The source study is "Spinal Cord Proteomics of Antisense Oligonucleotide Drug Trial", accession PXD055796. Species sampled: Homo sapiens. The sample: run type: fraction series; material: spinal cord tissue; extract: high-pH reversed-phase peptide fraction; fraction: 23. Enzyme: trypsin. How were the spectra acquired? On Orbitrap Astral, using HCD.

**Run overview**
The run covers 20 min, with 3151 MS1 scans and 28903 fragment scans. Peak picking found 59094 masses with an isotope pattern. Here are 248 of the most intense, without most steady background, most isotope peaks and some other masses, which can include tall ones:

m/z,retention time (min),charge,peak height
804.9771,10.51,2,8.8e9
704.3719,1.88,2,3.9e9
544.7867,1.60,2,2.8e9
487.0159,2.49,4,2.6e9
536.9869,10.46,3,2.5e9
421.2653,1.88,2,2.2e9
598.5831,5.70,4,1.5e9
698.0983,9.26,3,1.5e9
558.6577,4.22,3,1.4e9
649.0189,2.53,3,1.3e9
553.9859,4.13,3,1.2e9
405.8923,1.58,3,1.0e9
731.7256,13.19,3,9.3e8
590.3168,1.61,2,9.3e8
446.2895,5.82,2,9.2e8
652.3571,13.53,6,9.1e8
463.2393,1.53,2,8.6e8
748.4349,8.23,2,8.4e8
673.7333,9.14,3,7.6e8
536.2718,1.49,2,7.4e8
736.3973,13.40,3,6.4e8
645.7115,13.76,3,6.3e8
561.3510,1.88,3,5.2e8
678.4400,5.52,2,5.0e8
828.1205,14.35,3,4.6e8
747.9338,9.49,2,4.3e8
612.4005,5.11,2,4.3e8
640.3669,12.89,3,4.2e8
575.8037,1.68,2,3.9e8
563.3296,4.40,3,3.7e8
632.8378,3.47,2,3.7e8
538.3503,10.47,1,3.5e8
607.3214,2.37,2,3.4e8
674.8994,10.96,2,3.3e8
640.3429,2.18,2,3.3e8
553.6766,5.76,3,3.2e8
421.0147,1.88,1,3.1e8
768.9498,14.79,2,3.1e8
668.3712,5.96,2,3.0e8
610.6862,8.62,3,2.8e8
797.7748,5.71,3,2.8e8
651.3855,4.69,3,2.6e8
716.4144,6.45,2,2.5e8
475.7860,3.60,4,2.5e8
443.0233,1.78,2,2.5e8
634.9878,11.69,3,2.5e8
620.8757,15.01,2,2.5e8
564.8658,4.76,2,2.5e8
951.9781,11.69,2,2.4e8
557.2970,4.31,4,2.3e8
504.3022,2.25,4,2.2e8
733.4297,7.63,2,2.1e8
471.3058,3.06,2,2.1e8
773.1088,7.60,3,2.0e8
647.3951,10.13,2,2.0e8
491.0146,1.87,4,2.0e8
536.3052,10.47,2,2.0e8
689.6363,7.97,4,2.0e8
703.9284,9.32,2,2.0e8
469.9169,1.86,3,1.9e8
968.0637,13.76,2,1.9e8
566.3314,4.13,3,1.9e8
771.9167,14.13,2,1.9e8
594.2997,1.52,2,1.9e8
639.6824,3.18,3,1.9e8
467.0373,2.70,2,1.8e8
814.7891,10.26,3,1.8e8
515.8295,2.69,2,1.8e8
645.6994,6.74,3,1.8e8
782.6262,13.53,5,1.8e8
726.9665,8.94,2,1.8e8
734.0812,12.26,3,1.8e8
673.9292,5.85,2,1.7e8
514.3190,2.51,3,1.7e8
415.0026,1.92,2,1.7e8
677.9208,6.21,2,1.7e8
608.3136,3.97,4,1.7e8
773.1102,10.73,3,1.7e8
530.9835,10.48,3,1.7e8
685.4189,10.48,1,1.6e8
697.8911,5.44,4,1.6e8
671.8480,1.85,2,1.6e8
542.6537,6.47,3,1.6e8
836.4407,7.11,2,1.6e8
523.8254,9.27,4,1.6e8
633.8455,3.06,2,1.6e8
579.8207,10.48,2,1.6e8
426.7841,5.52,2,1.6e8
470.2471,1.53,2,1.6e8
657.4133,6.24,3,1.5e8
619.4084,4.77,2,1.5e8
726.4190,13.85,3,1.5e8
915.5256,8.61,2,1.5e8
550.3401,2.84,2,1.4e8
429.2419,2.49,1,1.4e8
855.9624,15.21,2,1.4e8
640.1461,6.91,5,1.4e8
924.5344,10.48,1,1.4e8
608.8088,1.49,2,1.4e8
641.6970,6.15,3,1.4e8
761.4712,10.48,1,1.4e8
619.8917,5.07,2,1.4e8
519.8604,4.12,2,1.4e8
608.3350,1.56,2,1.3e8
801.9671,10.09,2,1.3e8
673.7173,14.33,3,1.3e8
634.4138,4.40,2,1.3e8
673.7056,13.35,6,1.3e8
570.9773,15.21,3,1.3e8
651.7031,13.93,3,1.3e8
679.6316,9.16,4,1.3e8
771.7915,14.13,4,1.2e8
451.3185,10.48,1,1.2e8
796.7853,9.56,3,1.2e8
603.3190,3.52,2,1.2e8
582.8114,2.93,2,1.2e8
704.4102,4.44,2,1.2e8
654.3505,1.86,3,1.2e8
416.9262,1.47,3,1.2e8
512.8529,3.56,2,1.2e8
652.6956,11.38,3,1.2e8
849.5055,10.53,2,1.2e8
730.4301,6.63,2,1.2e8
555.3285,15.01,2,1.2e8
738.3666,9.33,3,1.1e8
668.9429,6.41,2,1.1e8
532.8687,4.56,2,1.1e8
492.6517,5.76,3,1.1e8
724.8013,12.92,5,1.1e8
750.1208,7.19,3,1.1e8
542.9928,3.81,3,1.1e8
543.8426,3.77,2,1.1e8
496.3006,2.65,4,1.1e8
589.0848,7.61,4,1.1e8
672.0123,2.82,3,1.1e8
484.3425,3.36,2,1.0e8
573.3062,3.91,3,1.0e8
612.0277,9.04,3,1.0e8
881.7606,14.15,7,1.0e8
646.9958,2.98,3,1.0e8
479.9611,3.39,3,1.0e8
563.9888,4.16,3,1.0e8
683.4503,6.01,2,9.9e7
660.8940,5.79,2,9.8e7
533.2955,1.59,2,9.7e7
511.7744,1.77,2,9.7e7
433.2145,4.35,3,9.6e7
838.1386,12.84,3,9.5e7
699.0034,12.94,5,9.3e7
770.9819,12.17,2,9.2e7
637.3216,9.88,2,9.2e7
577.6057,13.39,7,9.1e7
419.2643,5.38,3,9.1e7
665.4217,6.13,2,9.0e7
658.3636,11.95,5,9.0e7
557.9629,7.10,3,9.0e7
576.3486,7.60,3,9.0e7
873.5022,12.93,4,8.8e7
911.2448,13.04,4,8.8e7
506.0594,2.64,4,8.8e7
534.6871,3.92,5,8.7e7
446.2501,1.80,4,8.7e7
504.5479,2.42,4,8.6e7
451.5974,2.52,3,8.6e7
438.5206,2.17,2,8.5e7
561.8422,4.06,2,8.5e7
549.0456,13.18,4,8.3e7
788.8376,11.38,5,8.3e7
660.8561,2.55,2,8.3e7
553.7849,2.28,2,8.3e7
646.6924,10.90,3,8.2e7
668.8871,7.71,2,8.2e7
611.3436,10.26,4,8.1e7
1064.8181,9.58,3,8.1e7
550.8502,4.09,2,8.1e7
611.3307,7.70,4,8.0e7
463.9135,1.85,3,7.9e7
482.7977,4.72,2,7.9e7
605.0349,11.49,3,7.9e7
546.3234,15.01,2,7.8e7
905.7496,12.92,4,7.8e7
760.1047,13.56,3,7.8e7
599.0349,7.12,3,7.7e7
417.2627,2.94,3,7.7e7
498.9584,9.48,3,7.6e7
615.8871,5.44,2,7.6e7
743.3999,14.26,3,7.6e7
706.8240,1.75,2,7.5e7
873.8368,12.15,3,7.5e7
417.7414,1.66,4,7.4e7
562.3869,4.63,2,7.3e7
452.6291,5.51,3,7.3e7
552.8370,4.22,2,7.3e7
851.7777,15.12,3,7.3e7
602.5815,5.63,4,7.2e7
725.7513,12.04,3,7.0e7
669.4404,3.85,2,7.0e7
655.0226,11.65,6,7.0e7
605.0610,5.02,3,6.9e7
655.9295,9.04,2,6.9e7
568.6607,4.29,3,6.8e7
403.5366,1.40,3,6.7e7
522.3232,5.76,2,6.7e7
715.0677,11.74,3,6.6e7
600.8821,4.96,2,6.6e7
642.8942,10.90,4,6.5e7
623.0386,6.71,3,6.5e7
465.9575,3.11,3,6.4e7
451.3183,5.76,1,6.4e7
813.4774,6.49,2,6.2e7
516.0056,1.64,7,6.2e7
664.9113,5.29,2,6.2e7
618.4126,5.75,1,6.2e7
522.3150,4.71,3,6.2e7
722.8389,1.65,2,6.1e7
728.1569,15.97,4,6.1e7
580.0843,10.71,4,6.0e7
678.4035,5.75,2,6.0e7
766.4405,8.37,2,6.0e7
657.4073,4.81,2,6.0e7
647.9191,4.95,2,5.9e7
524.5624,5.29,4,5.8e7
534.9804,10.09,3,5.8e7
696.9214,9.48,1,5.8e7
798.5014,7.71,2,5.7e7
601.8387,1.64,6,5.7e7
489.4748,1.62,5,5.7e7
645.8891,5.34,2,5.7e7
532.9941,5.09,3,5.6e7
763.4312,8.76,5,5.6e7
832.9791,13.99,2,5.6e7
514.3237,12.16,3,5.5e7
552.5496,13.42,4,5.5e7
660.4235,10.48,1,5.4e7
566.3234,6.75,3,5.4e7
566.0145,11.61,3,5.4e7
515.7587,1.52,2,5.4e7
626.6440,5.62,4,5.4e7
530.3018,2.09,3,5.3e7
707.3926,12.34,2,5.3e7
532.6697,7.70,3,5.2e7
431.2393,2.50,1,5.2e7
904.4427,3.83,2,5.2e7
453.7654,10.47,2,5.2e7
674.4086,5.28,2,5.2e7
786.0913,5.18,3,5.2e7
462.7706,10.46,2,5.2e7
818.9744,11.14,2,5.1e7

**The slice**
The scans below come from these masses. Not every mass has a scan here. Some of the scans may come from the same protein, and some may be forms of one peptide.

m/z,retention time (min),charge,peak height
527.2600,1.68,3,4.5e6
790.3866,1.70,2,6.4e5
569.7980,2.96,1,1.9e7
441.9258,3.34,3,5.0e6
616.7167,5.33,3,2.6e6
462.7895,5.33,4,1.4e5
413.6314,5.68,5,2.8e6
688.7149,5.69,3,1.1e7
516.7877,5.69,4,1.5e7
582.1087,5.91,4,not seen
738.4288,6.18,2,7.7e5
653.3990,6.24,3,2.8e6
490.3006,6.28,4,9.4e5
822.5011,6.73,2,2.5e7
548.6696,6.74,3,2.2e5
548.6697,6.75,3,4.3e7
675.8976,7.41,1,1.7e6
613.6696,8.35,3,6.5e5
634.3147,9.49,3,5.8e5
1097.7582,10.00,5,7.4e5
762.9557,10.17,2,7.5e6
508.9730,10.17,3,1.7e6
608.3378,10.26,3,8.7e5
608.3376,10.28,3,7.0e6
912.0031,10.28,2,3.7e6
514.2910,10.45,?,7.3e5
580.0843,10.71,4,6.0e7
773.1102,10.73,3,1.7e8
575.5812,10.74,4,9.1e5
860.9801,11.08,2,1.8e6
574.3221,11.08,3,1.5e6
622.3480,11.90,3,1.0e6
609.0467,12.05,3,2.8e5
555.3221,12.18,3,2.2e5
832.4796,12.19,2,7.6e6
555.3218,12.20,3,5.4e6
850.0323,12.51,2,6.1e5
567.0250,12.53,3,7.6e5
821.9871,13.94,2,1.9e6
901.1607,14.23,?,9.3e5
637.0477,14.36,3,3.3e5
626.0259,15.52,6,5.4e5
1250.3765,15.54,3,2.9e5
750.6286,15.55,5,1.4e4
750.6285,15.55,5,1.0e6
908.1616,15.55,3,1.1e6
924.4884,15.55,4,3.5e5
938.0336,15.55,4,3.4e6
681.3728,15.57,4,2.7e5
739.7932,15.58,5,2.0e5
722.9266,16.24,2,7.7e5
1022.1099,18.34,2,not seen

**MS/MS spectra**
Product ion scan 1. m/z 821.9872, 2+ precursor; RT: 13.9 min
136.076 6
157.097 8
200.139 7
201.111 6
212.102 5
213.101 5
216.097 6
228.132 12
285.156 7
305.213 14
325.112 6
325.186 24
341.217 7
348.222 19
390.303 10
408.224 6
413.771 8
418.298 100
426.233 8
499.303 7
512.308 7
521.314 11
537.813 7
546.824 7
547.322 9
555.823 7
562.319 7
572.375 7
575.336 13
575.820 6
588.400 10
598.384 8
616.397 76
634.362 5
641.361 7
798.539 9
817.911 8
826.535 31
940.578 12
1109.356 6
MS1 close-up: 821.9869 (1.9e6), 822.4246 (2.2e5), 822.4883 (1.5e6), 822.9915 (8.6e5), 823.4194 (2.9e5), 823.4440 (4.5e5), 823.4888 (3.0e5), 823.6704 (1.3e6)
Assigned peaks: 157.097 (int GV), 200.139 (int LN-CO), 216.097 (int NT), 228.132 (int LN), 285.156 (int GVQ), 305.213 (cleaved tag), 325.186 (int PLN), 341.217 (y3-H2O), 390.303 (a1), 418.298 (b1), 426.233 (int TPLN), 588.400 (a3), 598.384 (b3-H2O), 616.397 (b3), 798.539 (a5), 826.535 (b5), 940.578 (b6)
Plausible peptides:
  [TMTpro]-IPTPLNTSGVQVI, 0.70

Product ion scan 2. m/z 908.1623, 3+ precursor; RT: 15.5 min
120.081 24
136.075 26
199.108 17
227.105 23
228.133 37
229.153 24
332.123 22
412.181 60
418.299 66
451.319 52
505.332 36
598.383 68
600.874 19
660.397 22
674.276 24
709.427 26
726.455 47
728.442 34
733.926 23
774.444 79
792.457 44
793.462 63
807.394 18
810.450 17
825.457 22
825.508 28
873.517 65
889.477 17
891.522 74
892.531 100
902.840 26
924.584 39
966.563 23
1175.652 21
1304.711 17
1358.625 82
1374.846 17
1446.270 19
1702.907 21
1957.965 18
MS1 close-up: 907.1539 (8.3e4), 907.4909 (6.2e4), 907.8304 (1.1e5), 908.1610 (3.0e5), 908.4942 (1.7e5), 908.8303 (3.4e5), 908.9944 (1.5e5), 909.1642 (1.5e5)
Assigned peaks: 120.081 (immonium F), 199.108 (int PE-CO), 227.105 (int PE), 228.133 (int VQ), 412.181 (int PEGQ), 418.299 (b1), 451.319 (y1), 505.332 (b2), 598.383 (y2), 674.276 (int PEGQFD), 709.427 (y3-NH3), 726.455 (y3), 774.444 (b4-H2O), 792.457 (b4), 825.508 (y4), 873.517 (b5-H2O), 891.522 (b5), 924.584 (y5)
Plausible peptides:
  [TMTpro]-LSWTVPEGQFDSFVVQFK[TMTpro], 0.99

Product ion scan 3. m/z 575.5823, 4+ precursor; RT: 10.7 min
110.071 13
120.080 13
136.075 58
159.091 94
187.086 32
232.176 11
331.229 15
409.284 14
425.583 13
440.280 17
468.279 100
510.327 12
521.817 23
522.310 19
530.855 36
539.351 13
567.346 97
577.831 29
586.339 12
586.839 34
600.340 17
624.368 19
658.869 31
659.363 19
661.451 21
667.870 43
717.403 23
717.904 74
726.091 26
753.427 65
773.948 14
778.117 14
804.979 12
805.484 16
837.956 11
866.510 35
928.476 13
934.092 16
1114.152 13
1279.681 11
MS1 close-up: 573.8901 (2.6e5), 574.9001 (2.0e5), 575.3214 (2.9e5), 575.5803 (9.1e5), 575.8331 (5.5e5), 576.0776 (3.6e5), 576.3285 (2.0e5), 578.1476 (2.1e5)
Assigned peaks: 136.075 (immonium Y), 159.091 (immonium W), 331.229 (y3++), 409.284 (y4++), 440.280 (a1), 468.279 (b1), 521.817 (y6++), 539.351 (a2), 567.346 (b2), 577.831 (y7-NH3++), 586.339 (y7++), 658.869 (y8-H2O++), 659.363 (y8-NH3++), 661.451 (y3), 667.870 (y8++), 717.403 (y9++), 753.427 (b3), 773.948 (y10++), 866.510 (b4)
Plausible peptides:
  [TMTpro]-YVWLVYEQD[Dehydrated]RPLK[TMTpro], 0.85

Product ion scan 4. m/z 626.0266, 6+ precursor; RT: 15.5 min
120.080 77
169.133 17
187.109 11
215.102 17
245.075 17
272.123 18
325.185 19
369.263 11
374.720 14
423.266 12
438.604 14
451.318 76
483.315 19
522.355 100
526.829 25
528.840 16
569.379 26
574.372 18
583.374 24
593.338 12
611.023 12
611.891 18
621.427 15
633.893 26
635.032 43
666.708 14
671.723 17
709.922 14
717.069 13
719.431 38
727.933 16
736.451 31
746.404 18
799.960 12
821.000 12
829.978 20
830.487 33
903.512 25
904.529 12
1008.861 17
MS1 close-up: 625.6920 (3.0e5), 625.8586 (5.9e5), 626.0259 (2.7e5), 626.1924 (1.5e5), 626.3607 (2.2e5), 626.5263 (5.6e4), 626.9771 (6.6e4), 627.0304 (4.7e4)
Assigned peaks: 120.080 (immonium F), 187.109 (int VD-CO), 215.102 (int VD), 245.075 (int DE), 272.123 (int GVD), 325.185 (int PVGA), 369.263 (b1++), 451.318 (y1), 483.315 (b3++), 522.355 (y2), 526.829 (b4++), 574.372 (b5-H2O++), 583.374 (b5++), 621.427 (y3), 633.893 (b6++), 719.431 (y4-NH3), 727.933 (b8++), 736.451 (y4), 829.978 (b10++), 830.487 (b10++ iso1), 903.512 (b11++)
Plausible peptides:
  [TMTpro]-K[TMTpro]LDSLTTSFGFPVGAATLVDEVGVDVAK[TMTpro] isolated at M+2, 0.90

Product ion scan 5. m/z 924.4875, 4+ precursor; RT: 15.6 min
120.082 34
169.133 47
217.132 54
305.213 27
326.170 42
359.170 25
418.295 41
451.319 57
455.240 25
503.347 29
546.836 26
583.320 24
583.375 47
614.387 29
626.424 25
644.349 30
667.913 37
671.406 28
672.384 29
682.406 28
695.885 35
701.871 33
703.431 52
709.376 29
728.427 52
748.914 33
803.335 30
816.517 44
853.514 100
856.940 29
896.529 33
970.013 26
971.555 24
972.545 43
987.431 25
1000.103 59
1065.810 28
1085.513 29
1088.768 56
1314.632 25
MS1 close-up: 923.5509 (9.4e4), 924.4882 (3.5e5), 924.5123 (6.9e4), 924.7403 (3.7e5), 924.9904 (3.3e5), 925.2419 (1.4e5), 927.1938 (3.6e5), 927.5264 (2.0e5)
Assigned peaks: 120.082 (immonium F), 305.213 (cleaved tag), 326.170 (int PVE), 359.170 (int PFGG), 451.319 (y1), 503.347 (b2), 614.387 (y2), 671.406 (y3), 703.431 (b4), 728.427 (y4), 816.517 (b5), 972.545 (y6)
Plausible peptides:
  [TMTpro]-VVAELQAGTC[Carbamidomethyl]FINNYNVSPVELPFGGYK[TMTpro], 0.90

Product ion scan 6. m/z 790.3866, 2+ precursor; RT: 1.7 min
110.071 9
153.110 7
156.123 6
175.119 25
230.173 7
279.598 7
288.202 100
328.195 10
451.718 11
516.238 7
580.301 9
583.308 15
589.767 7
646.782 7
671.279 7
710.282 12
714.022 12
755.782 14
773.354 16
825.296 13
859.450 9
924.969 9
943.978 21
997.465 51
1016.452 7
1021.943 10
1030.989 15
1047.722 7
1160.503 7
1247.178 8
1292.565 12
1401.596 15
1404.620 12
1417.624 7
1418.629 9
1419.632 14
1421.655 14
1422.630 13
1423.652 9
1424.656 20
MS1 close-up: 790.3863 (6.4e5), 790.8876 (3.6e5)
Assigned peaks: 110.071 (immonium H), 175.119 (y1), 288.202 (y2), 451.718 (b5-NH3++), 516.238 (b6-NH3++), 583.308 (b2), 646.782 (b8++), 997.465 (y8), 1160.503 (b7-NH3), 1292.565 (b8)
Plausible peptides:
  [TMTpro]-YDHQAEEDLR, 0.90

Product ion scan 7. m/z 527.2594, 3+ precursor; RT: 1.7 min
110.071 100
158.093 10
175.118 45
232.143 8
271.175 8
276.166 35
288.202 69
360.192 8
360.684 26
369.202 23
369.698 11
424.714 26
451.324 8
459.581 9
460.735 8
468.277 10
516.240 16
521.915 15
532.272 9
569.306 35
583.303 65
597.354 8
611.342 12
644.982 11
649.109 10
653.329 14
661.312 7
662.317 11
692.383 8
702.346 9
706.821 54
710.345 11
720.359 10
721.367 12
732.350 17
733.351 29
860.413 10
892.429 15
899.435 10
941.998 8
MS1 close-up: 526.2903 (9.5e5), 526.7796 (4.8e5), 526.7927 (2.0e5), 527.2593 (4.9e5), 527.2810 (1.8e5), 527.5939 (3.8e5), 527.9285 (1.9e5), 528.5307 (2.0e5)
The same neutral mass as scan 6, in a different charge state and at about the same time. The peaks in common include scan 6's b2, y1 and y2.
Assigned peaks: 110.071 (immonium H), 158.093 (y1-NH3), 175.118 (y1), 271.175 (y2-NH3), 288.202 (y2), 360.684 (b3++), 424.714 (b4++), 468.277 (b1), 516.240 (b6-NH3++), 532.272 (y4), 583.303 (b2), 661.312 (y5), 702.346 (b3-H2O), 720.359 (b3), 732.350 (y6), 860.413 (y7)
Plausible peptides:
  [TMTpro]-YDHQAEEDLR, 0.99

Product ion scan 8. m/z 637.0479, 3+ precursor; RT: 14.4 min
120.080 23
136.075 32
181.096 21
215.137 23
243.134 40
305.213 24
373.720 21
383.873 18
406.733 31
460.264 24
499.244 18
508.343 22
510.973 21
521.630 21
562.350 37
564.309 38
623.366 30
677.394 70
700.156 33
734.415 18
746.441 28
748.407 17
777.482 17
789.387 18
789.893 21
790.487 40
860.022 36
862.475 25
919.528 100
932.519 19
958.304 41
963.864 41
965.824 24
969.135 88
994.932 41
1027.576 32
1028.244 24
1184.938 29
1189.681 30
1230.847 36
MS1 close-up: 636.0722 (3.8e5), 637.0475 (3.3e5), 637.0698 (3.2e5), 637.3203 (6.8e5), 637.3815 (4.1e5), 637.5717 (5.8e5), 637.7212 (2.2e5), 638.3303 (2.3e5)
Assigned peaks: 305.213 (cleaved tag), 373.720 (y4-H2O++), 562.350 (y2), 564.309 (b2), 677.394 (b3), 746.441 (y4-H2O), 790.487 (b4), 919.528 (b5)
Plausible peptides:
  [TMTpro]-MQLLEIITTE[Dehydrated]K[TMTpro], 0.70
  [TMTpro]-MQLLEIIT[Dehydrated]TEK[TMTpro], 0.10
  [TMTpro]-MQLLEIITT[Dehydrated]EK[TMTpro], 0.10

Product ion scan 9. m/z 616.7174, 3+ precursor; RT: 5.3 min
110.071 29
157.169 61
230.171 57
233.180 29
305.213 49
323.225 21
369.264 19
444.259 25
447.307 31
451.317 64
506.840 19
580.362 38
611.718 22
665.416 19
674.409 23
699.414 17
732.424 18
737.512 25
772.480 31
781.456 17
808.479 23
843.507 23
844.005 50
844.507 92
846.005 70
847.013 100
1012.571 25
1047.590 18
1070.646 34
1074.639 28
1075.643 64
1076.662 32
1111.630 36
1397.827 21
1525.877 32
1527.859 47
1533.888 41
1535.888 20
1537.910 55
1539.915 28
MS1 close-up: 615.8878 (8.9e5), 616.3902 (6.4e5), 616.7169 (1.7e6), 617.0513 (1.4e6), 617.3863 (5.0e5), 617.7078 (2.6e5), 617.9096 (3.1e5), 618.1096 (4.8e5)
Assigned peaks: 305.213 (cleaved tag), 369.264 (b1++), 447.307 (b3++), 451.317 (y1), 580.362 (y2), 699.414 (b7++), 737.512 (b1), 808.479 (y4), 1012.571 (y6), 1111.630 (y7), 1397.827 (b7)
Plausible peptides:
  [TMTpro]-K[TMTpro]VGFEVEK[TMTpro], 0.99

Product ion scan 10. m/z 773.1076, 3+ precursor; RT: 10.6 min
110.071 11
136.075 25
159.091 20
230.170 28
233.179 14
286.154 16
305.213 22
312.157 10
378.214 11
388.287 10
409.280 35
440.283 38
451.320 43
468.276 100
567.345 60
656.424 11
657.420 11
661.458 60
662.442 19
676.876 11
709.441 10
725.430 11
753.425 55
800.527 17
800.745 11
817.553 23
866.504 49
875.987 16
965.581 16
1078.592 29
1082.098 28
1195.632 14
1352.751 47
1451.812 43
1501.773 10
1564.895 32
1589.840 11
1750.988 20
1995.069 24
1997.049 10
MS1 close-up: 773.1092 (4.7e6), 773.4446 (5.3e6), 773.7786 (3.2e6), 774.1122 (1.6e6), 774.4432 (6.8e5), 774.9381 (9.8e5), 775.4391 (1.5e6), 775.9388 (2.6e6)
Compared with scan 3, this peptide measures about 18.00 Da heavier. The peaks in common include that scan's b1, b2, b3, b4, y3 and y4++. Moved by the same mass, divided by the ion's charge: that scan's y8++ to 676.876.
Assigned peaks: 136.075 (immonium Y), 159.091 (immonium W), 286.154 (int VW), 305.213 (cleaved tag), 409.280 (y4++), 440.283 (a1), 451.320 (y1), 468.276 (b1), 567.345 (b2), 661.458 (y3), 676.876 (y8++), 725.430 (a3), 753.425 (b3), 800.527 (y4-NH3), 817.553 (y4), 866.504 (b4), 875.987 (y11++), 965.581 (b5), 1352.751 (y8), 1451.812 (y9), 1564.895 (y10), 1750.988 (y11)
Plausible peptides:
  [TMTpro]-YVWLVYEQDRPLK[TMTpro], 0.99

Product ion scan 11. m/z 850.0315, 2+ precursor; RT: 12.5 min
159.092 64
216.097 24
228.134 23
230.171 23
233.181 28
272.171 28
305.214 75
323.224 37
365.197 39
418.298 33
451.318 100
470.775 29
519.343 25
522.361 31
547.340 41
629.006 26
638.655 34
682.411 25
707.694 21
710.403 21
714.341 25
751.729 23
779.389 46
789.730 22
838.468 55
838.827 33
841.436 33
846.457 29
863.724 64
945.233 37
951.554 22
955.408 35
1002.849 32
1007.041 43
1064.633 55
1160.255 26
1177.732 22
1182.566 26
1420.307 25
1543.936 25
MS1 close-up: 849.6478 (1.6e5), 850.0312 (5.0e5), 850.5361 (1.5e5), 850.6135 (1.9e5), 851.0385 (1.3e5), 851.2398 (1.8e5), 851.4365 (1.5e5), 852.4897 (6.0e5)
Assigned peaks: 305.214 (cleaved tag), 418.298 (b1), 451.318 (y1), 519.343 (a2), 522.361 (y2), 547.340 (b2), 682.411 (a3), 710.403 (b3), 838.468 (b4), 951.554 (b5), 1064.633 (b6), 1177.732 (b7)
Plausible peptides:
  [TMTpro]-LEYQLLLAK[TMTpro], 0.99

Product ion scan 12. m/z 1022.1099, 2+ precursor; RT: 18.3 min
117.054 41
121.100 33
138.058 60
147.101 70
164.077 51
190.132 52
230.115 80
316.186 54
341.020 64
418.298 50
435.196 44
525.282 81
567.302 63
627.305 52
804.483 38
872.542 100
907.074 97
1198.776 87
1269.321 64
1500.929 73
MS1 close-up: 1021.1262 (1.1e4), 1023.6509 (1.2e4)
Assigned peaks: none made
Plausible peptides: unknown

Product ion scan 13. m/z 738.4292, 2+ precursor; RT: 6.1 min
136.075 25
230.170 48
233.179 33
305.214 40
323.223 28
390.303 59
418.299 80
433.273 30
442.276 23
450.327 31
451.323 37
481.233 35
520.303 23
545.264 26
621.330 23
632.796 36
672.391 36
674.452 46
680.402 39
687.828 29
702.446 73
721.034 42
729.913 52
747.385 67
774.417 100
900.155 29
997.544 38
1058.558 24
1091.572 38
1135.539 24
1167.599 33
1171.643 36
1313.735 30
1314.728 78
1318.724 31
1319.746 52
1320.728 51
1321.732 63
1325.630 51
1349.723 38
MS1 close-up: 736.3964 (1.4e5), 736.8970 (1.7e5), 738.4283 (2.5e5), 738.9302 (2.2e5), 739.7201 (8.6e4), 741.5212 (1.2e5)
Assigned peaks: 136.075 (immonium Y), 305.214 (cleaved tag), 390.303 (a1), 418.299 (b1), 451.323 (y1), 674.452 (a4), 702.446 (b4), 729.913 (precursor-NH3++), 774.417 (y3), 1058.558 (y6)
Plausible peptides:
  [TMTpro]-IGNLC[Carbamidomethyl]YK[TMTpro], 0.35
  [TMTpro]-LGNIC[Carbamidomethyl]YK[TMTpro], 0.35

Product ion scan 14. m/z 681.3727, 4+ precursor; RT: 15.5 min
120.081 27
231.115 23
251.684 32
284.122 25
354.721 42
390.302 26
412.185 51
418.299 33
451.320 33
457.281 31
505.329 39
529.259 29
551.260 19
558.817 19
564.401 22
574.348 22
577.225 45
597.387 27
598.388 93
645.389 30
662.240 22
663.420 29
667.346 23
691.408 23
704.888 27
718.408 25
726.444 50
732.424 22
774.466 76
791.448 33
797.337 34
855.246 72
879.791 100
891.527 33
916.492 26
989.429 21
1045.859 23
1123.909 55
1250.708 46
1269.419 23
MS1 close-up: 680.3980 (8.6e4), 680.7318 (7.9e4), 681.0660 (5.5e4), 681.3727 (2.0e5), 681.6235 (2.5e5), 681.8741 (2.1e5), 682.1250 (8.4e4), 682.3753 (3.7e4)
The same neutral mass as scan 2, in a different charge state and at about the same time. The peaks in common include scan 2's b1, b2, b5, y1, y2 and y3.
Assigned peaks: 120.081 (immonium F), 284.122 (int PEG), 390.302 (a1), 412.185 (int PEGQ), 418.299 (b1), 451.320 (y1), 505.329 (b2), 598.388 (y2), 663.420 (a3), 691.408 (b3), 726.444 (y3), 891.527 (b5), 916.492 (y13++)
Plausible peptides:
  [TMTpro]-LSWTVPEGQFDSFVVQFK[TMTpro], 0.90

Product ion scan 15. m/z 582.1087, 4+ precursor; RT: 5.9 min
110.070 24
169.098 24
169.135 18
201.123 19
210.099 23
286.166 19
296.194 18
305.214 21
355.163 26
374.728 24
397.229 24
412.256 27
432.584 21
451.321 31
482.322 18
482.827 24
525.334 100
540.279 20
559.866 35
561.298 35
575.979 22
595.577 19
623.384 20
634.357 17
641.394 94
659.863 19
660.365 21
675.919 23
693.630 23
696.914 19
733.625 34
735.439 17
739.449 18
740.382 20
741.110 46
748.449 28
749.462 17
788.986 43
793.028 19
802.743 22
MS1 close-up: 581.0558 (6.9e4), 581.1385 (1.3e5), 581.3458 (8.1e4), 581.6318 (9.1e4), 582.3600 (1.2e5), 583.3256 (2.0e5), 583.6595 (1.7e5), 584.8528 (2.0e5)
Assigned peaks: 296.194 (int PVV), 305.214 (cleaved tag), 374.728 (y4++), 451.321 (y1), 482.827 (b3++), 559.866 (b5++), 641.394 (b6++), 739.449 (b8++), 748.449 (y4), 788.986 (b9++)
Plausible peptides:
  [TMTpro]-K[TMTpro]VQPGYPVVPAEK[TMTpro] isolated at M+1, 0.99

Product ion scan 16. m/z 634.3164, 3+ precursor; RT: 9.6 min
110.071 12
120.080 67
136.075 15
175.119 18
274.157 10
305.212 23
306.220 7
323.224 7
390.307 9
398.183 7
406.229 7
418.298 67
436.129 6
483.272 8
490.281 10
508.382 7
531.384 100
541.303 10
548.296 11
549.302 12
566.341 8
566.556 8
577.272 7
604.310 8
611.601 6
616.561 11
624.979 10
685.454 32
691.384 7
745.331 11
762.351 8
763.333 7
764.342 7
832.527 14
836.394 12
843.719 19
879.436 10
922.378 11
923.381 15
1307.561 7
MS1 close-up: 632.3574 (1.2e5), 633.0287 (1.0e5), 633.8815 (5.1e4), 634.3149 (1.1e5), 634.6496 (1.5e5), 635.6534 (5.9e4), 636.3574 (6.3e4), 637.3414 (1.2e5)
Assigned peaks: 120.080 (immonium F), 175.119 (y1), 305.212 (cleaved tag), 390.307 (a1), 418.298 (b1), 436.129 (int M[Oxidation]C[Carbamidomethyl]Q), 531.384 (b2), 577.272 (y5), 685.454 (b4), 745.331 (y7-NH3), 762.351 (y7), 832.527 (b5), 922.378 (y8)
Plausible peptides:
  [TMTpro]-IIPGFM[Oxidation]C[Carbamidomethyl]QGGDFT[Dehydrated]R, 0.50
  [TMTpro]-IIPGFM[Oxidation]C[Carbamidomethyl]QGGD[Dehydrated]FTR, 0.40

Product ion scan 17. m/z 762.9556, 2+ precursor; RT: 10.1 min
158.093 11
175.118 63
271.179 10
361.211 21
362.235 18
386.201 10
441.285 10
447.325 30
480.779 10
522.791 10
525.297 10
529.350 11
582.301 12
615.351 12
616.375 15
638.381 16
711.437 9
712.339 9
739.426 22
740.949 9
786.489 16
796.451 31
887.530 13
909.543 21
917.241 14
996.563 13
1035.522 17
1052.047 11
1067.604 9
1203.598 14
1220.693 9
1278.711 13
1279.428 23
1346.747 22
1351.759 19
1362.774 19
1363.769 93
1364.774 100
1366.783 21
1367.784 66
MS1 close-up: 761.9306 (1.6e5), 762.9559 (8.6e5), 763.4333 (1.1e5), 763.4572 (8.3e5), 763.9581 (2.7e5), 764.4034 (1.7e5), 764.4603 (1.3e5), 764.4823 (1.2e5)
Assigned peaks: 158.093 (y1-NH3), 175.118 (y1), 271.179 (y2-NH3), 362.235 (b1), 441.285 (y4-NH3), 447.325 (a2), 529.350 (y5), 616.375 (y6), 638.381 (b3), 711.437 (a4), 739.426 (b4), 786.489 (y8), 796.451 (b5), 887.530 (y9), 909.543 (b6), 996.563 (b7), 1067.604 (b8)
Plausible peptides:
  [TMTpro]-GIYTGLSAGLLR, 0.98

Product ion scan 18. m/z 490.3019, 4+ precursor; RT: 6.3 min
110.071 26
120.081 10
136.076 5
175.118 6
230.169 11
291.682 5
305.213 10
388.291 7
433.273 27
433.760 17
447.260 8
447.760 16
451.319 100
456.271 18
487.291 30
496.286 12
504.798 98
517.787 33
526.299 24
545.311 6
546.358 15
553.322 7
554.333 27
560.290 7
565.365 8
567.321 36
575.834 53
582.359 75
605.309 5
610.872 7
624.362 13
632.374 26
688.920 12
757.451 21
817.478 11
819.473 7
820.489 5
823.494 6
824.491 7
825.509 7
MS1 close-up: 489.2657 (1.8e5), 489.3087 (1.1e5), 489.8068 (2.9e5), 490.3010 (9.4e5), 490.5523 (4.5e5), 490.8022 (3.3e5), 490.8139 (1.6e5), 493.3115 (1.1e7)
Assigned peaks: 110.071 (immonium H), 291.682 (y2++), 305.213 (cleaved tag), 433.273 (b1), 447.760 (b5++), 451.319 (y1), 517.787 (b6-NH3++), 526.299 (b6++), 546.358 (b2), 567.321 (b7-NH3++), 575.834 (b7++), 582.359 (y2), 632.374 (b8++), 688.920 (b9++), 757.451 (b4)
Plausible peptides:
  [TMTpro]-QLPNHR[Deamidated]VLIMK[TMTpro], 0.85

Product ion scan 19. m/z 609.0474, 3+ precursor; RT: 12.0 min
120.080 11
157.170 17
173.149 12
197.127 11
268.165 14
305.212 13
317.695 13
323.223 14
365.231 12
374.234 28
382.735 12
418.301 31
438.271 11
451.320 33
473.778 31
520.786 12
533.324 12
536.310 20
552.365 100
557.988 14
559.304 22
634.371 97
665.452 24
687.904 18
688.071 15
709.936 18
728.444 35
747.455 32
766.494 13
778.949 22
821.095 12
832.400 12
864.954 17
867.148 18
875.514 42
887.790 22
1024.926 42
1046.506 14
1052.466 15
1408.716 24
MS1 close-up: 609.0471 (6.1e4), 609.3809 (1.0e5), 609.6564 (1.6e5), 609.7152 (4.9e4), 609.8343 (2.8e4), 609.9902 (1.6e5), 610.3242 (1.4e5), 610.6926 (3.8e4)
Assigned peaks: 305.212 (cleaved tag), 418.301 (b1), 451.320 (y1), 552.365 (y2), 634.371 (b3), 665.452 (y3), 747.455 (b4), 766.494 (y4), 875.514 (b5)
Plausible peptides:
  [TMTpro]-LSEIQALTLTK[TMTpro], 0.99

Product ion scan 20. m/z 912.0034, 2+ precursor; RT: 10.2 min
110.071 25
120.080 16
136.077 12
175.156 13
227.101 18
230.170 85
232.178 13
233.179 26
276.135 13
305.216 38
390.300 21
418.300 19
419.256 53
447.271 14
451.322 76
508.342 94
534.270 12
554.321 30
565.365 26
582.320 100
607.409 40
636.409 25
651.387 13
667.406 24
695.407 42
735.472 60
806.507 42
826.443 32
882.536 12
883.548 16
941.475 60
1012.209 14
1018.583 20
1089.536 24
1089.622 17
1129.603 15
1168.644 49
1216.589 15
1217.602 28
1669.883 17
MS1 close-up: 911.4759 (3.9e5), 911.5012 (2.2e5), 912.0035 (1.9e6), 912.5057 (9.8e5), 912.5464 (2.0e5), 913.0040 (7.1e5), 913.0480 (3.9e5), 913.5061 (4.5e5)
Assigned peaks: 120.080 (immonium F), 136.077 (immonium Y), 276.135 (int FQ), 305.216 (cleaved tag), 419.256 (b1), 451.322 (y1), 508.342 (y2), 554.321 (a2), 582.320 (b2), 607.409 (y3), 667.406 (a3), 695.407 (b3), 735.472 (y4), 826.443 (b4), 882.536 (y5), 941.475 (b5), 1216.589 (b7)
Plausible peptides:
  [TMTpro]-NYIMDFQVGK[TMTpro], 0.99

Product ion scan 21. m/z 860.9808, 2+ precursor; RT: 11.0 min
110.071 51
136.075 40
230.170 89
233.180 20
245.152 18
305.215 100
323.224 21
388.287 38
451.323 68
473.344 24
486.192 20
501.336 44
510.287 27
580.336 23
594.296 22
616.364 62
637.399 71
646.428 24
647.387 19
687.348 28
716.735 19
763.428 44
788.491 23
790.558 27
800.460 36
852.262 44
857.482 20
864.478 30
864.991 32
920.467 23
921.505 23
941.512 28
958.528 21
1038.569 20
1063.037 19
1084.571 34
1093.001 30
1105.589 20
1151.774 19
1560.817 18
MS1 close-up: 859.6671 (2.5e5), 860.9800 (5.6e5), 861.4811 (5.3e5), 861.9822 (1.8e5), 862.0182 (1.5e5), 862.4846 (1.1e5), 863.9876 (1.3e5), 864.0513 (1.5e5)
Assigned peaks: 136.075 (immonium Y), 305.215 (cleaved tag), 451.323 (y1), 473.344 (a2), 501.336 (b2), 616.364 (b3), 637.399 (y2), 763.428 (b4), 800.460 (y3), 857.482 (y4), 864.478 (b5), 921.505 (b6), 941.512 (y5-NH3), 958.528 (y5), 1084.571 (b7), 1105.589 (y6)
Plausible peptides:
  [TMTpro]-PVDFTGYWK[TMTpro], 0.99

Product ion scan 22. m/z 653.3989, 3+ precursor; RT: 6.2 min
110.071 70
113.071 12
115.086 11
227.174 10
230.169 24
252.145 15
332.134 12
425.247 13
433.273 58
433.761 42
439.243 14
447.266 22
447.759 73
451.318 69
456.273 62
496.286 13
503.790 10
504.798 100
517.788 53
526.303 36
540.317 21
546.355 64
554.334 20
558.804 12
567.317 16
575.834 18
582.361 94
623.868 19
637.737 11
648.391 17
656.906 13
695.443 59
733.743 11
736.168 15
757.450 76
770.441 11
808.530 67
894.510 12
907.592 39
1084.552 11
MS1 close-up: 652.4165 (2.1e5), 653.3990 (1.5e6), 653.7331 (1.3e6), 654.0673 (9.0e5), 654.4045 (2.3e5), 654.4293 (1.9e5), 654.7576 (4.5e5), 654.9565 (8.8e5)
Same neutral mass as scan 18, at another charge and at about the same time. Shared peaks include that scan's b1, b2, b4, b5++, b6++, b7++, y1 and y2.
Assigned peaks: 110.071 (immonium H), 227.174 (int LI), 433.273 (b1), 439.243 (b5-NH3++), 447.759 (b5++), 451.318 (y1), 517.788 (b6-NH3++), 526.303 (b6++), 546.355 (b2), 567.317 (b7-NH3++), 575.834 (b7++), 582.361 (y2), 623.868 (b8-NH3++), 695.443 (y3), 757.450 (b4), 808.530 (y4), 894.510 (b5), 907.592 (y5)
Plausible peptides:
  [TMTpro]-QLPNHR[Deamidated]VLIMK[TMTpro], 0.90

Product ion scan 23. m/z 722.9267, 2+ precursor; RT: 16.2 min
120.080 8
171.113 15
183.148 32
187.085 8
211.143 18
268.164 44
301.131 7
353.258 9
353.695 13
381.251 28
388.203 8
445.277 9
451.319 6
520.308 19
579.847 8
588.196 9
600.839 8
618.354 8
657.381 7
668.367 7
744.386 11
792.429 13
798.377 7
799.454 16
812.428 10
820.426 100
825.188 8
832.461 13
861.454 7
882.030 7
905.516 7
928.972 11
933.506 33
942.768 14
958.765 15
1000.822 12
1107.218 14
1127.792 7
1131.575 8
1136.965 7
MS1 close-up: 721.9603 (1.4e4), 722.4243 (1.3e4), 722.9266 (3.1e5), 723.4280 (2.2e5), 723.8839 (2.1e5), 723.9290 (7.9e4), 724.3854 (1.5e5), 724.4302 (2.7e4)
Assigned peaks: 268.164 (int PIG), 381.251 (int IPIG), 445.277 (b2-H2O), 520.308 (b3), 792.429 (a5), 820.426 (b5), 905.516 (a6), 933.506 (b6)
Plausible peptides:
  [TMTpro]-SAGWNIPIGLL, 0.55

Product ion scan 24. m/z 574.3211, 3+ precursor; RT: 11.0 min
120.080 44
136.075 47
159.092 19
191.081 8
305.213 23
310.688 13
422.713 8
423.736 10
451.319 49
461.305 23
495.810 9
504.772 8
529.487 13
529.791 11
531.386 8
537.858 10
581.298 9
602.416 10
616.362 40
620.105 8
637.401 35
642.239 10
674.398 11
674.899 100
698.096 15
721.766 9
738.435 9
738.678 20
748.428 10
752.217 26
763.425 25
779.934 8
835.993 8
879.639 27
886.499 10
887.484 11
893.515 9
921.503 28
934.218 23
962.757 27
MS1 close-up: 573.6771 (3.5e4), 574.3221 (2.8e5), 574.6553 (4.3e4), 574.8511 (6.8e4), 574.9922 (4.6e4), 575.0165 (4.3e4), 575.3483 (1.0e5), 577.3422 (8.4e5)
Same neutral mass as scan 21, in a different charge state and at about the same time. Shared peaks include scan 21's b3, b4, b6, y1 and y2.
Assigned peaks: 120.080 (immonium F), 136.075 (immonium Y), 159.092 (immonium W), 305.213 (cleaved tag), 310.688 (y2-NH3++), 451.319 (y1), 616.362 (b3), 637.401 (y2), 763.425 (b4), 921.503 (b6)
Plausible peptides:
  [TMTpro]-PVDFTGYWK[TMTpro], 0.98

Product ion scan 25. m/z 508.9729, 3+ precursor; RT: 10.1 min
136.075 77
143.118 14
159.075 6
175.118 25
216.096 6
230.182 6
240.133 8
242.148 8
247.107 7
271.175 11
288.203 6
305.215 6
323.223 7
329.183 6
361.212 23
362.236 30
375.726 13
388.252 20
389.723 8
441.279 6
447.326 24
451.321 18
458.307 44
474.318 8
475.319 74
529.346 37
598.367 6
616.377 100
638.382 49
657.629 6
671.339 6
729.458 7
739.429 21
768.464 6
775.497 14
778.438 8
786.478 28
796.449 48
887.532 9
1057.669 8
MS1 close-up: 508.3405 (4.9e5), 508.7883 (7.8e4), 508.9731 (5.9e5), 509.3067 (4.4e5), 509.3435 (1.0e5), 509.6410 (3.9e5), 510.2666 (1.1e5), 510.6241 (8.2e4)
Same neutral mass as scan 17, at another charge and at about the same time. Recurring here: scan 17's b3, b4, b5, y1, y5, y6, y8 and y9.
Assigned peaks: 136.075 (immonium Y), 159.075 (int TG), 175.118 (y1), 216.096 (int SAG), 242.148 (int AGL), 271.175 (y2-NH3), 288.203 (y2), 305.215 (cleaved tag), 329.183 (int GLSA), 362.236 (b1), 441.279 (y4-NH3), 447.326 (a2), 458.307 (y4), 475.319 (b2), 529.346 (y5), 598.367 (y6-H2O), 616.377 (y6), 638.382 (b3), 729.458 (y7), 739.429 (b4), 768.464 (y8-H2O), 778.438 (b5-H2O), 786.478 (y8), 796.449 (b5), 887.532 (y9)
Plausible peptides:
  [TMTpro]-GIYTGLSAGLLR, 0.99

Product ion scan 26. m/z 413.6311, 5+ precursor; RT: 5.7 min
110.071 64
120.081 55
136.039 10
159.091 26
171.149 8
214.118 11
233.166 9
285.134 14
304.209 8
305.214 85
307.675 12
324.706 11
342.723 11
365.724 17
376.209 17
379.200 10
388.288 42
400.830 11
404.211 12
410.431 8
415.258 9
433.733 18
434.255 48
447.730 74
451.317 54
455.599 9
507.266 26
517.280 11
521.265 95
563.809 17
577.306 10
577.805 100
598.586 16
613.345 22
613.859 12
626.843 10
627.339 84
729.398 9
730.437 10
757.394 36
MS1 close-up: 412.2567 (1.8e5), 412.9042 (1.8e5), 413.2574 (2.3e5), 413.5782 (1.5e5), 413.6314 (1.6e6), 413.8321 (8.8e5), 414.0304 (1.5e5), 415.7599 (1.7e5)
Assigned peaks: 110.071 (immonium H), 120.081 (immonium F), 159.091 (immonium W), 214.118 (int VN), 285.134 (int HF), 305.214 (cleaved tag), 379.200 (b3++), 400.830 (precursor-CH4SO^5), 434.255 (b1), 447.730 (b4++), 451.317 (y1), 521.265 (b5++), 577.805 (b6++), 627.339 (b7++), 729.398 (a3), 757.394 (b3)
Plausible peptides:
  [TMTpro]-EWHHFLVVNM[Oxidation]K[TMTpro], 0.98

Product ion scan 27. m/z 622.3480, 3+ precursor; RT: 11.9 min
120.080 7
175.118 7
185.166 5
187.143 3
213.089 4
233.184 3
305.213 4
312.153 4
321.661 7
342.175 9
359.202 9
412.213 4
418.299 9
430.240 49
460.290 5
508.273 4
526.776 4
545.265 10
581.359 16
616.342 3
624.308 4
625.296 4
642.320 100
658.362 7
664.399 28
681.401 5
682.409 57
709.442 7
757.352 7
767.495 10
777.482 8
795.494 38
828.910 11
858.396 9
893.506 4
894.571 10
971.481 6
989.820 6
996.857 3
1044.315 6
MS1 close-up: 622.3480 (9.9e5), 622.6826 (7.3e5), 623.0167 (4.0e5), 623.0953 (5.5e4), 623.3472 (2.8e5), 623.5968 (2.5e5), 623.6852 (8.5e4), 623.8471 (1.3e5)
Assigned peaks: 175.118 (y1), 305.213 (cleaved tag), 321.661 (y6++), 342.175 (y3-NH3), 359.202 (y3), 418.299 (b1), 430.240 (y4), 526.776 (y10-H2O++), 545.265 (y5), 581.359 (b2), 616.342 (precursor-H2O+++), 624.308 (y6-H2O), 625.296 (y6-NH3), 642.320 (y6), 664.399 (b3-H2O), 682.409 (b3), 757.352 (y7), 767.495 (a4), 777.482 (b4-H2O), 795.494 (b4), 858.396 (y8), 894.571 (b5), 971.481 (y9)
Plausible peptides:
  [TMTpro]-LYTLVLTDPDAPSR, 0.99

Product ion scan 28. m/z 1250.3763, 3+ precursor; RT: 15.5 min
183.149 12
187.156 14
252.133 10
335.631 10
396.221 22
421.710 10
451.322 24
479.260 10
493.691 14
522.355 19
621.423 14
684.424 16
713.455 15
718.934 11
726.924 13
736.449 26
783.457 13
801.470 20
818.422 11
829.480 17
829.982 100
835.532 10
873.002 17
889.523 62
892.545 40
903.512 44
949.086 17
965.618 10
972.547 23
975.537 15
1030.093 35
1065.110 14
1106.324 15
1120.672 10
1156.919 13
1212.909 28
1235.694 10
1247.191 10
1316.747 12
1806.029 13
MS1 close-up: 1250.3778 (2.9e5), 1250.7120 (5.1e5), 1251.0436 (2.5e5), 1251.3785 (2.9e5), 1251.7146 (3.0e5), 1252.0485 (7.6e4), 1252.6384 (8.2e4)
Assigned peaks: 396.221 (int PVGAA), 451.322 (y1), 522.355 (y2), 621.423 (y3), 684.424 (b7++), 718.934 (b8-H2O++), 736.449 (y4), 801.470 (b9++), 829.982 (b10++), 835.532 (y5), 892.545 (y6), 903.512 (b11++), 965.618 (b3), 972.547 (y17++), 1030.093 (b14++), 1120.672 (y8), 1235.694 (y9), 1316.747 (y10-H2O), 1806.029 (b11)
Plausible peptides:
  [TMTpro]-K[TMTpro]LDSLTTSFGFPVGAATLVDEVGVDVAK[TMTpro], 0.99

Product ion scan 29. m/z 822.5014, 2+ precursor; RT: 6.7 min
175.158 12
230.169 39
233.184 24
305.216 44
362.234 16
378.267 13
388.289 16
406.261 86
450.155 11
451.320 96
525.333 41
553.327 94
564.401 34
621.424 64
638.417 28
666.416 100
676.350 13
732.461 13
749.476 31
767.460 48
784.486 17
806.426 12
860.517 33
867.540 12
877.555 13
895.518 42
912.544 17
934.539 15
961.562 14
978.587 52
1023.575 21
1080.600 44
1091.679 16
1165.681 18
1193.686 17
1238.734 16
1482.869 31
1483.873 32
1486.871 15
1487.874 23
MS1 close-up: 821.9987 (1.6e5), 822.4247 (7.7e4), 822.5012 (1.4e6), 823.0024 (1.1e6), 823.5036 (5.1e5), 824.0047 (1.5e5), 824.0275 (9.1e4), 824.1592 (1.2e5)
Assigned peaks: 305.216 (cleaved tag), 378.267 (a1), 406.261 (b1), 451.320 (y1), 525.333 (a2), 553.327 (b2), 564.401 (y2), 621.424 (y3), 638.417 (a3), 666.416 (b3), 732.461 (y4-NH3), 749.476 (y4), 767.460 (b4), 860.517 (y5-NH3), 877.555 (y5), 895.518 (b5), 961.562 (y6-NH3), 978.587 (y6), 1023.575 (b6), 1080.600 (b7), 1091.679 (y7), 1165.681 (a8), 1193.686 (b8), 1238.734 (y8)
Plausible peptides:
  [TMTpro]-TFITQQGIK[TMTpro], 0.99

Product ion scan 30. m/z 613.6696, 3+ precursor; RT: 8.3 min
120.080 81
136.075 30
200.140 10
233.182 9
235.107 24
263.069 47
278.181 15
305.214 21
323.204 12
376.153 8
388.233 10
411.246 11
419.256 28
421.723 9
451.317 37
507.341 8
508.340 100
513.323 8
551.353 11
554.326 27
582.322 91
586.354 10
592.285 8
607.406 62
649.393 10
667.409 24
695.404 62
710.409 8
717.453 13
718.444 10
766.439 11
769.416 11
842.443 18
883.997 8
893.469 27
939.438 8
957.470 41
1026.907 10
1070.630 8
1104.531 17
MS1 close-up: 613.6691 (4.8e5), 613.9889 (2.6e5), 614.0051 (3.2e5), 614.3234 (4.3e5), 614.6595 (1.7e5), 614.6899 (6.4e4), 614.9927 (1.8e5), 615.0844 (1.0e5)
Against scan 20, this peptide measures about 15.99 Da heavier. Recurring here: that scan's b1, b2, b3, y1, y2 and y3. Moved by the same mass: that scan's b4 to 842.443, b5 to 957.470.
Assigned peaks: 120.080 (immonium F), 136.075 (immonium Y), 263.069 (int M[Oxidation]D), 305.214 (cleaved tag), 376.153 (int IM[Oxidation]D), 419.256 (b1), 451.317 (y1), 508.340 (y2), 554.326 (a2), 582.322 (b2), 607.406 (y3), 667.409 (a3), 695.404 (b3), 717.453 (y4-H2O), 718.444 (y4-NH3), 842.443 (b4), 893.469 (b5-CH4SO), 939.438 (b5-H2O), 957.470 (b5), 1104.531 (b6)
Plausible peptides:
  [TMTpro]-NYIM[Oxidation]DFQVGK[TMTpro], 0.99

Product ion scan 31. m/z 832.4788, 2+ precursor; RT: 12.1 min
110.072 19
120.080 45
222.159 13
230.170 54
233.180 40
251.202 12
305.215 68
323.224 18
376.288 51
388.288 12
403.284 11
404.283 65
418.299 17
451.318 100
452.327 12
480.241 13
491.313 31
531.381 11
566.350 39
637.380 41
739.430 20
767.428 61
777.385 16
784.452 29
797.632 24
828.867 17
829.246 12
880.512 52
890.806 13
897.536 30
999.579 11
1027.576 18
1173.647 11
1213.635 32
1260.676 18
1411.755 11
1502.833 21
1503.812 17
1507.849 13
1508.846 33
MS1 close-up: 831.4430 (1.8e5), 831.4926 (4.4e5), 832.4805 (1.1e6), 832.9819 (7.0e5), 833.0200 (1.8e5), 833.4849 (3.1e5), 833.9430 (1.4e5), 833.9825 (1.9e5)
Assigned peaks: 120.080 (immonium F), 305.215 (cleaved tag), 376.288 (a1), 404.283 (b1), 451.318 (y1), 491.313 (b2), 566.350 (y2), 637.380 (y3), 739.430 (a4), 767.428 (b4), 784.452 (y4), 880.512 (b5), 897.536 (y5), 999.579 (a6), 1027.576 (b6), 1173.647 (y7), 1213.635 (b8), 1260.676 (y8)
Plausible peptides:
  [TMTpro]-VSFELFADK[TMTpro], 0.99

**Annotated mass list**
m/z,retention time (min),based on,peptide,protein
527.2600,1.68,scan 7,[TMTpro]-YDHQAEEDLR,CNN3
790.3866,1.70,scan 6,[TMTpro]-YDHQAEEDLR,CNN3
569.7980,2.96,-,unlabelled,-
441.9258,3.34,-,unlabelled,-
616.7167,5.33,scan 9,[TMTpro]-K[TMTpro]VGFEVEK[TMTpro],ATXN10
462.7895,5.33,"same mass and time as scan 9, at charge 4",[TMTpro]-K[TMTpro]VGFEVEK[TMTpro],ATXN10
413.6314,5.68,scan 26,[TMTpro]-EWHHFLVVNM[Oxidation]K[TMTpro],PEBP1
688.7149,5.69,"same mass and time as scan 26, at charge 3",[TMTpro]-EWHHFLVVNM[Oxidation]K[TMTpro],PEBP1
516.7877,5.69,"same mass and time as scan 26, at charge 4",[TMTpro]-EWHHFLVVNM[Oxidation]K[TMTpro],PEBP1
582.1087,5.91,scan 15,[TMTpro]-K[TMTpro]VQPGYPVVPAEK[TMTpro] isolated at M+1,AKAP1
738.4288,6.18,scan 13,[TMTpro]-IGNLC[Carbamidomethyl]YK[TMTpro] (only a guess),"ATXN10 (or a close relative), if the peptide is right"
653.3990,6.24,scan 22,[TMTpro]-QLPNHR[Deamidated]VLIMK[TMTpro],ABHD14B
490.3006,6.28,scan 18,[TMTpro]-QLPNHR[Deamidated]VLIMK[TMTpro],ABHD14B
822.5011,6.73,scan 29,[TMTpro]-TFITQQGIK[TMTpro],AP2M1
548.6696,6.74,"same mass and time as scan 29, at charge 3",[TMTpro]-TFITQQGIK[TMTpro],AP2M1
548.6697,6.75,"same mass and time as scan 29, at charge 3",[TMTpro]-TFITQQGIK[TMTpro],AP2M1
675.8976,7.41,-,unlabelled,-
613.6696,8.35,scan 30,[TMTpro]-NYIM[Oxidation]DFQVGK[TMTpro],RBP1
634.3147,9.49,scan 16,[TMTpro]-IIPGFM[Oxidation]C[Carbamidomethyl]QGGDFT[Dehydrated]R (site uncertain),PPIA (or a close relative)
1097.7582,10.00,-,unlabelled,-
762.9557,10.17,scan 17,[TMTpro]-GIYTGLSAGLLR,SLC25A11
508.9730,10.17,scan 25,[TMTpro]-GIYTGLSAGLLR,SLC25A11
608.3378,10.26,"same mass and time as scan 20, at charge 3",[TMTpro]-NYIMDFQVGK[TMTpro],RBP1
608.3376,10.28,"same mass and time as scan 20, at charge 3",[TMTpro]-NYIMDFQVGK[TMTpro],RBP1
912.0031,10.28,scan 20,[TMTpro]-NYIMDFQVGK[TMTpro],RBP1
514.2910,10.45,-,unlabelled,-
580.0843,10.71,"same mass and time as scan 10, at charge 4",[TMTpro]-YVWLVYEQDRPLK[TMTpro],PEBP1
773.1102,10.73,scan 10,[TMTpro]-YVWLVYEQDRPLK[TMTpro],PEBP1
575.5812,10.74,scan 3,[TMTpro]-YVWLVYEQD[Dehydrated]RPLK[TMTpro],PEBP1
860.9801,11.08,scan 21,[TMTpro]-PVDFTGYWK[TMTpro],RBP1
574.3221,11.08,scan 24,[TMTpro]-PVDFTGYWK[TMTpro],RBP1
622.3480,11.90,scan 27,[TMTpro]-LYTLVLTDPDAPSR,PEBP1
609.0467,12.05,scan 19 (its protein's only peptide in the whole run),[TMTpro]-LSEIQALTLTK[TMTpro],NDUFAF7 (rests on one peptide)
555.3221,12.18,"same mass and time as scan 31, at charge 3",[TMTpro]-VSFELFADK[TMTpro],PPIA
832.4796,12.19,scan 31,[TMTpro]-VSFELFADK[TMTpro],PPIA
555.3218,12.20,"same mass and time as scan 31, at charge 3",[TMTpro]-VSFELFADK[TMTpro],PPIA
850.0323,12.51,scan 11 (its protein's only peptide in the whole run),[TMTpro]-LEYQLLLAK[TMTpro],BBS7 (rests on one peptide)
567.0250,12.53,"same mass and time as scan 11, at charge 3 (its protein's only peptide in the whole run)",[TMTpro]-LEYQLLLAK[TMTpro],BBS7 (rests on one peptide)
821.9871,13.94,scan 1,[TMTpro]-IPTPLNTSGVQVI (uncertain),"AP2M1, if the peptide is right"
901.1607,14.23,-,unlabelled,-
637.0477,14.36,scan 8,[TMTpro]-MQLLEIITTE[Dehydrated]K[TMTpro] (site uncertain),HADHA
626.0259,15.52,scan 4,[TMTpro]-K[TMTpro]LDSLTTSFGFPVGAATLVDEVGVDVAK[TMTpro] isolated at M+2,HADHA
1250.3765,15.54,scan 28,[TMTpro]-K[TMTpro]LDSLTTSFGFPVGAATLVDEVGVDVAK[TMTpro],HADHA
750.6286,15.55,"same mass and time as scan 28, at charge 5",[TMTpro]-K[TMTpro]LDSLTTSFGFPVGAATLVDEVGVDVAK[TMTpro],HADHA
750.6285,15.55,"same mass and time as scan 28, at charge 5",[TMTpro]-K[TMTpro]LDSLTTSFGFPVGAATLVDEVGVDVAK[TMTpro],HADHA
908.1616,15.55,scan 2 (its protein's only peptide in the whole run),[TMTpro]-LSWTVPEGQFDSFVVQFK[TMTpro],TNXB (rests on one peptide)
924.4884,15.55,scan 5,[TMTpro]-VVAELQAGTC[Carbamidomethyl]FINNYNVSPVELPFGGYK[TMTpro],ALDH9A1
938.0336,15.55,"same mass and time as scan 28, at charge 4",[TMTpro]-K[TMTpro]LDSLTTSFGFPVGAATLVDEVGVDVAK[TMTpro],HADHA
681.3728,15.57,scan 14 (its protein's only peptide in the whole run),[TMTpro]-LSWTVPEGQFDSFVVQFK[TMTpro],TNXB (rests on one peptide)
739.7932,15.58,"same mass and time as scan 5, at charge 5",[TMTpro]-VVAELQAGTC[Carbamidomethyl]FINNYNVSPVELPFGGYK[TMTpro],ALDH9A1
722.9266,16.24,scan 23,[TMTpro]-SAGWNIPIGLL (uncertain),"TF, if the peptide is right"
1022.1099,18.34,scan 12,unlabelled,-

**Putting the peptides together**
- Scans 3, 10, 26 and 27: 3 peptides of Phosphatidylethanolamine-binding protein 1 (PEBP1, P30086). These scans cover residues 63-76, 83-93 and 120-132 of its 187 residues.
- Scans 4, 8 and 28: 2 peptides of Trifunctional enzyme subunit alpha, mitochondrial (HADHA, P40939). These scans cover residues 506-516 and 570-597 of its 763 residues.
- Scans 16 and 31: 2 peptides of Peptidyl-prolyl cis-trans isomerase A (PPIA, P62937). These scans cover residues 20-28 and 56-69 of its 165 residues. 1 of the peptides could also come from a close relative.
- Scans 20, 21, 24 and 30: 2 peptides of Retinol-binding protein 1 (RBP1, P09455). These scans cover residues 2-10 and 60-69 of its 135 residues.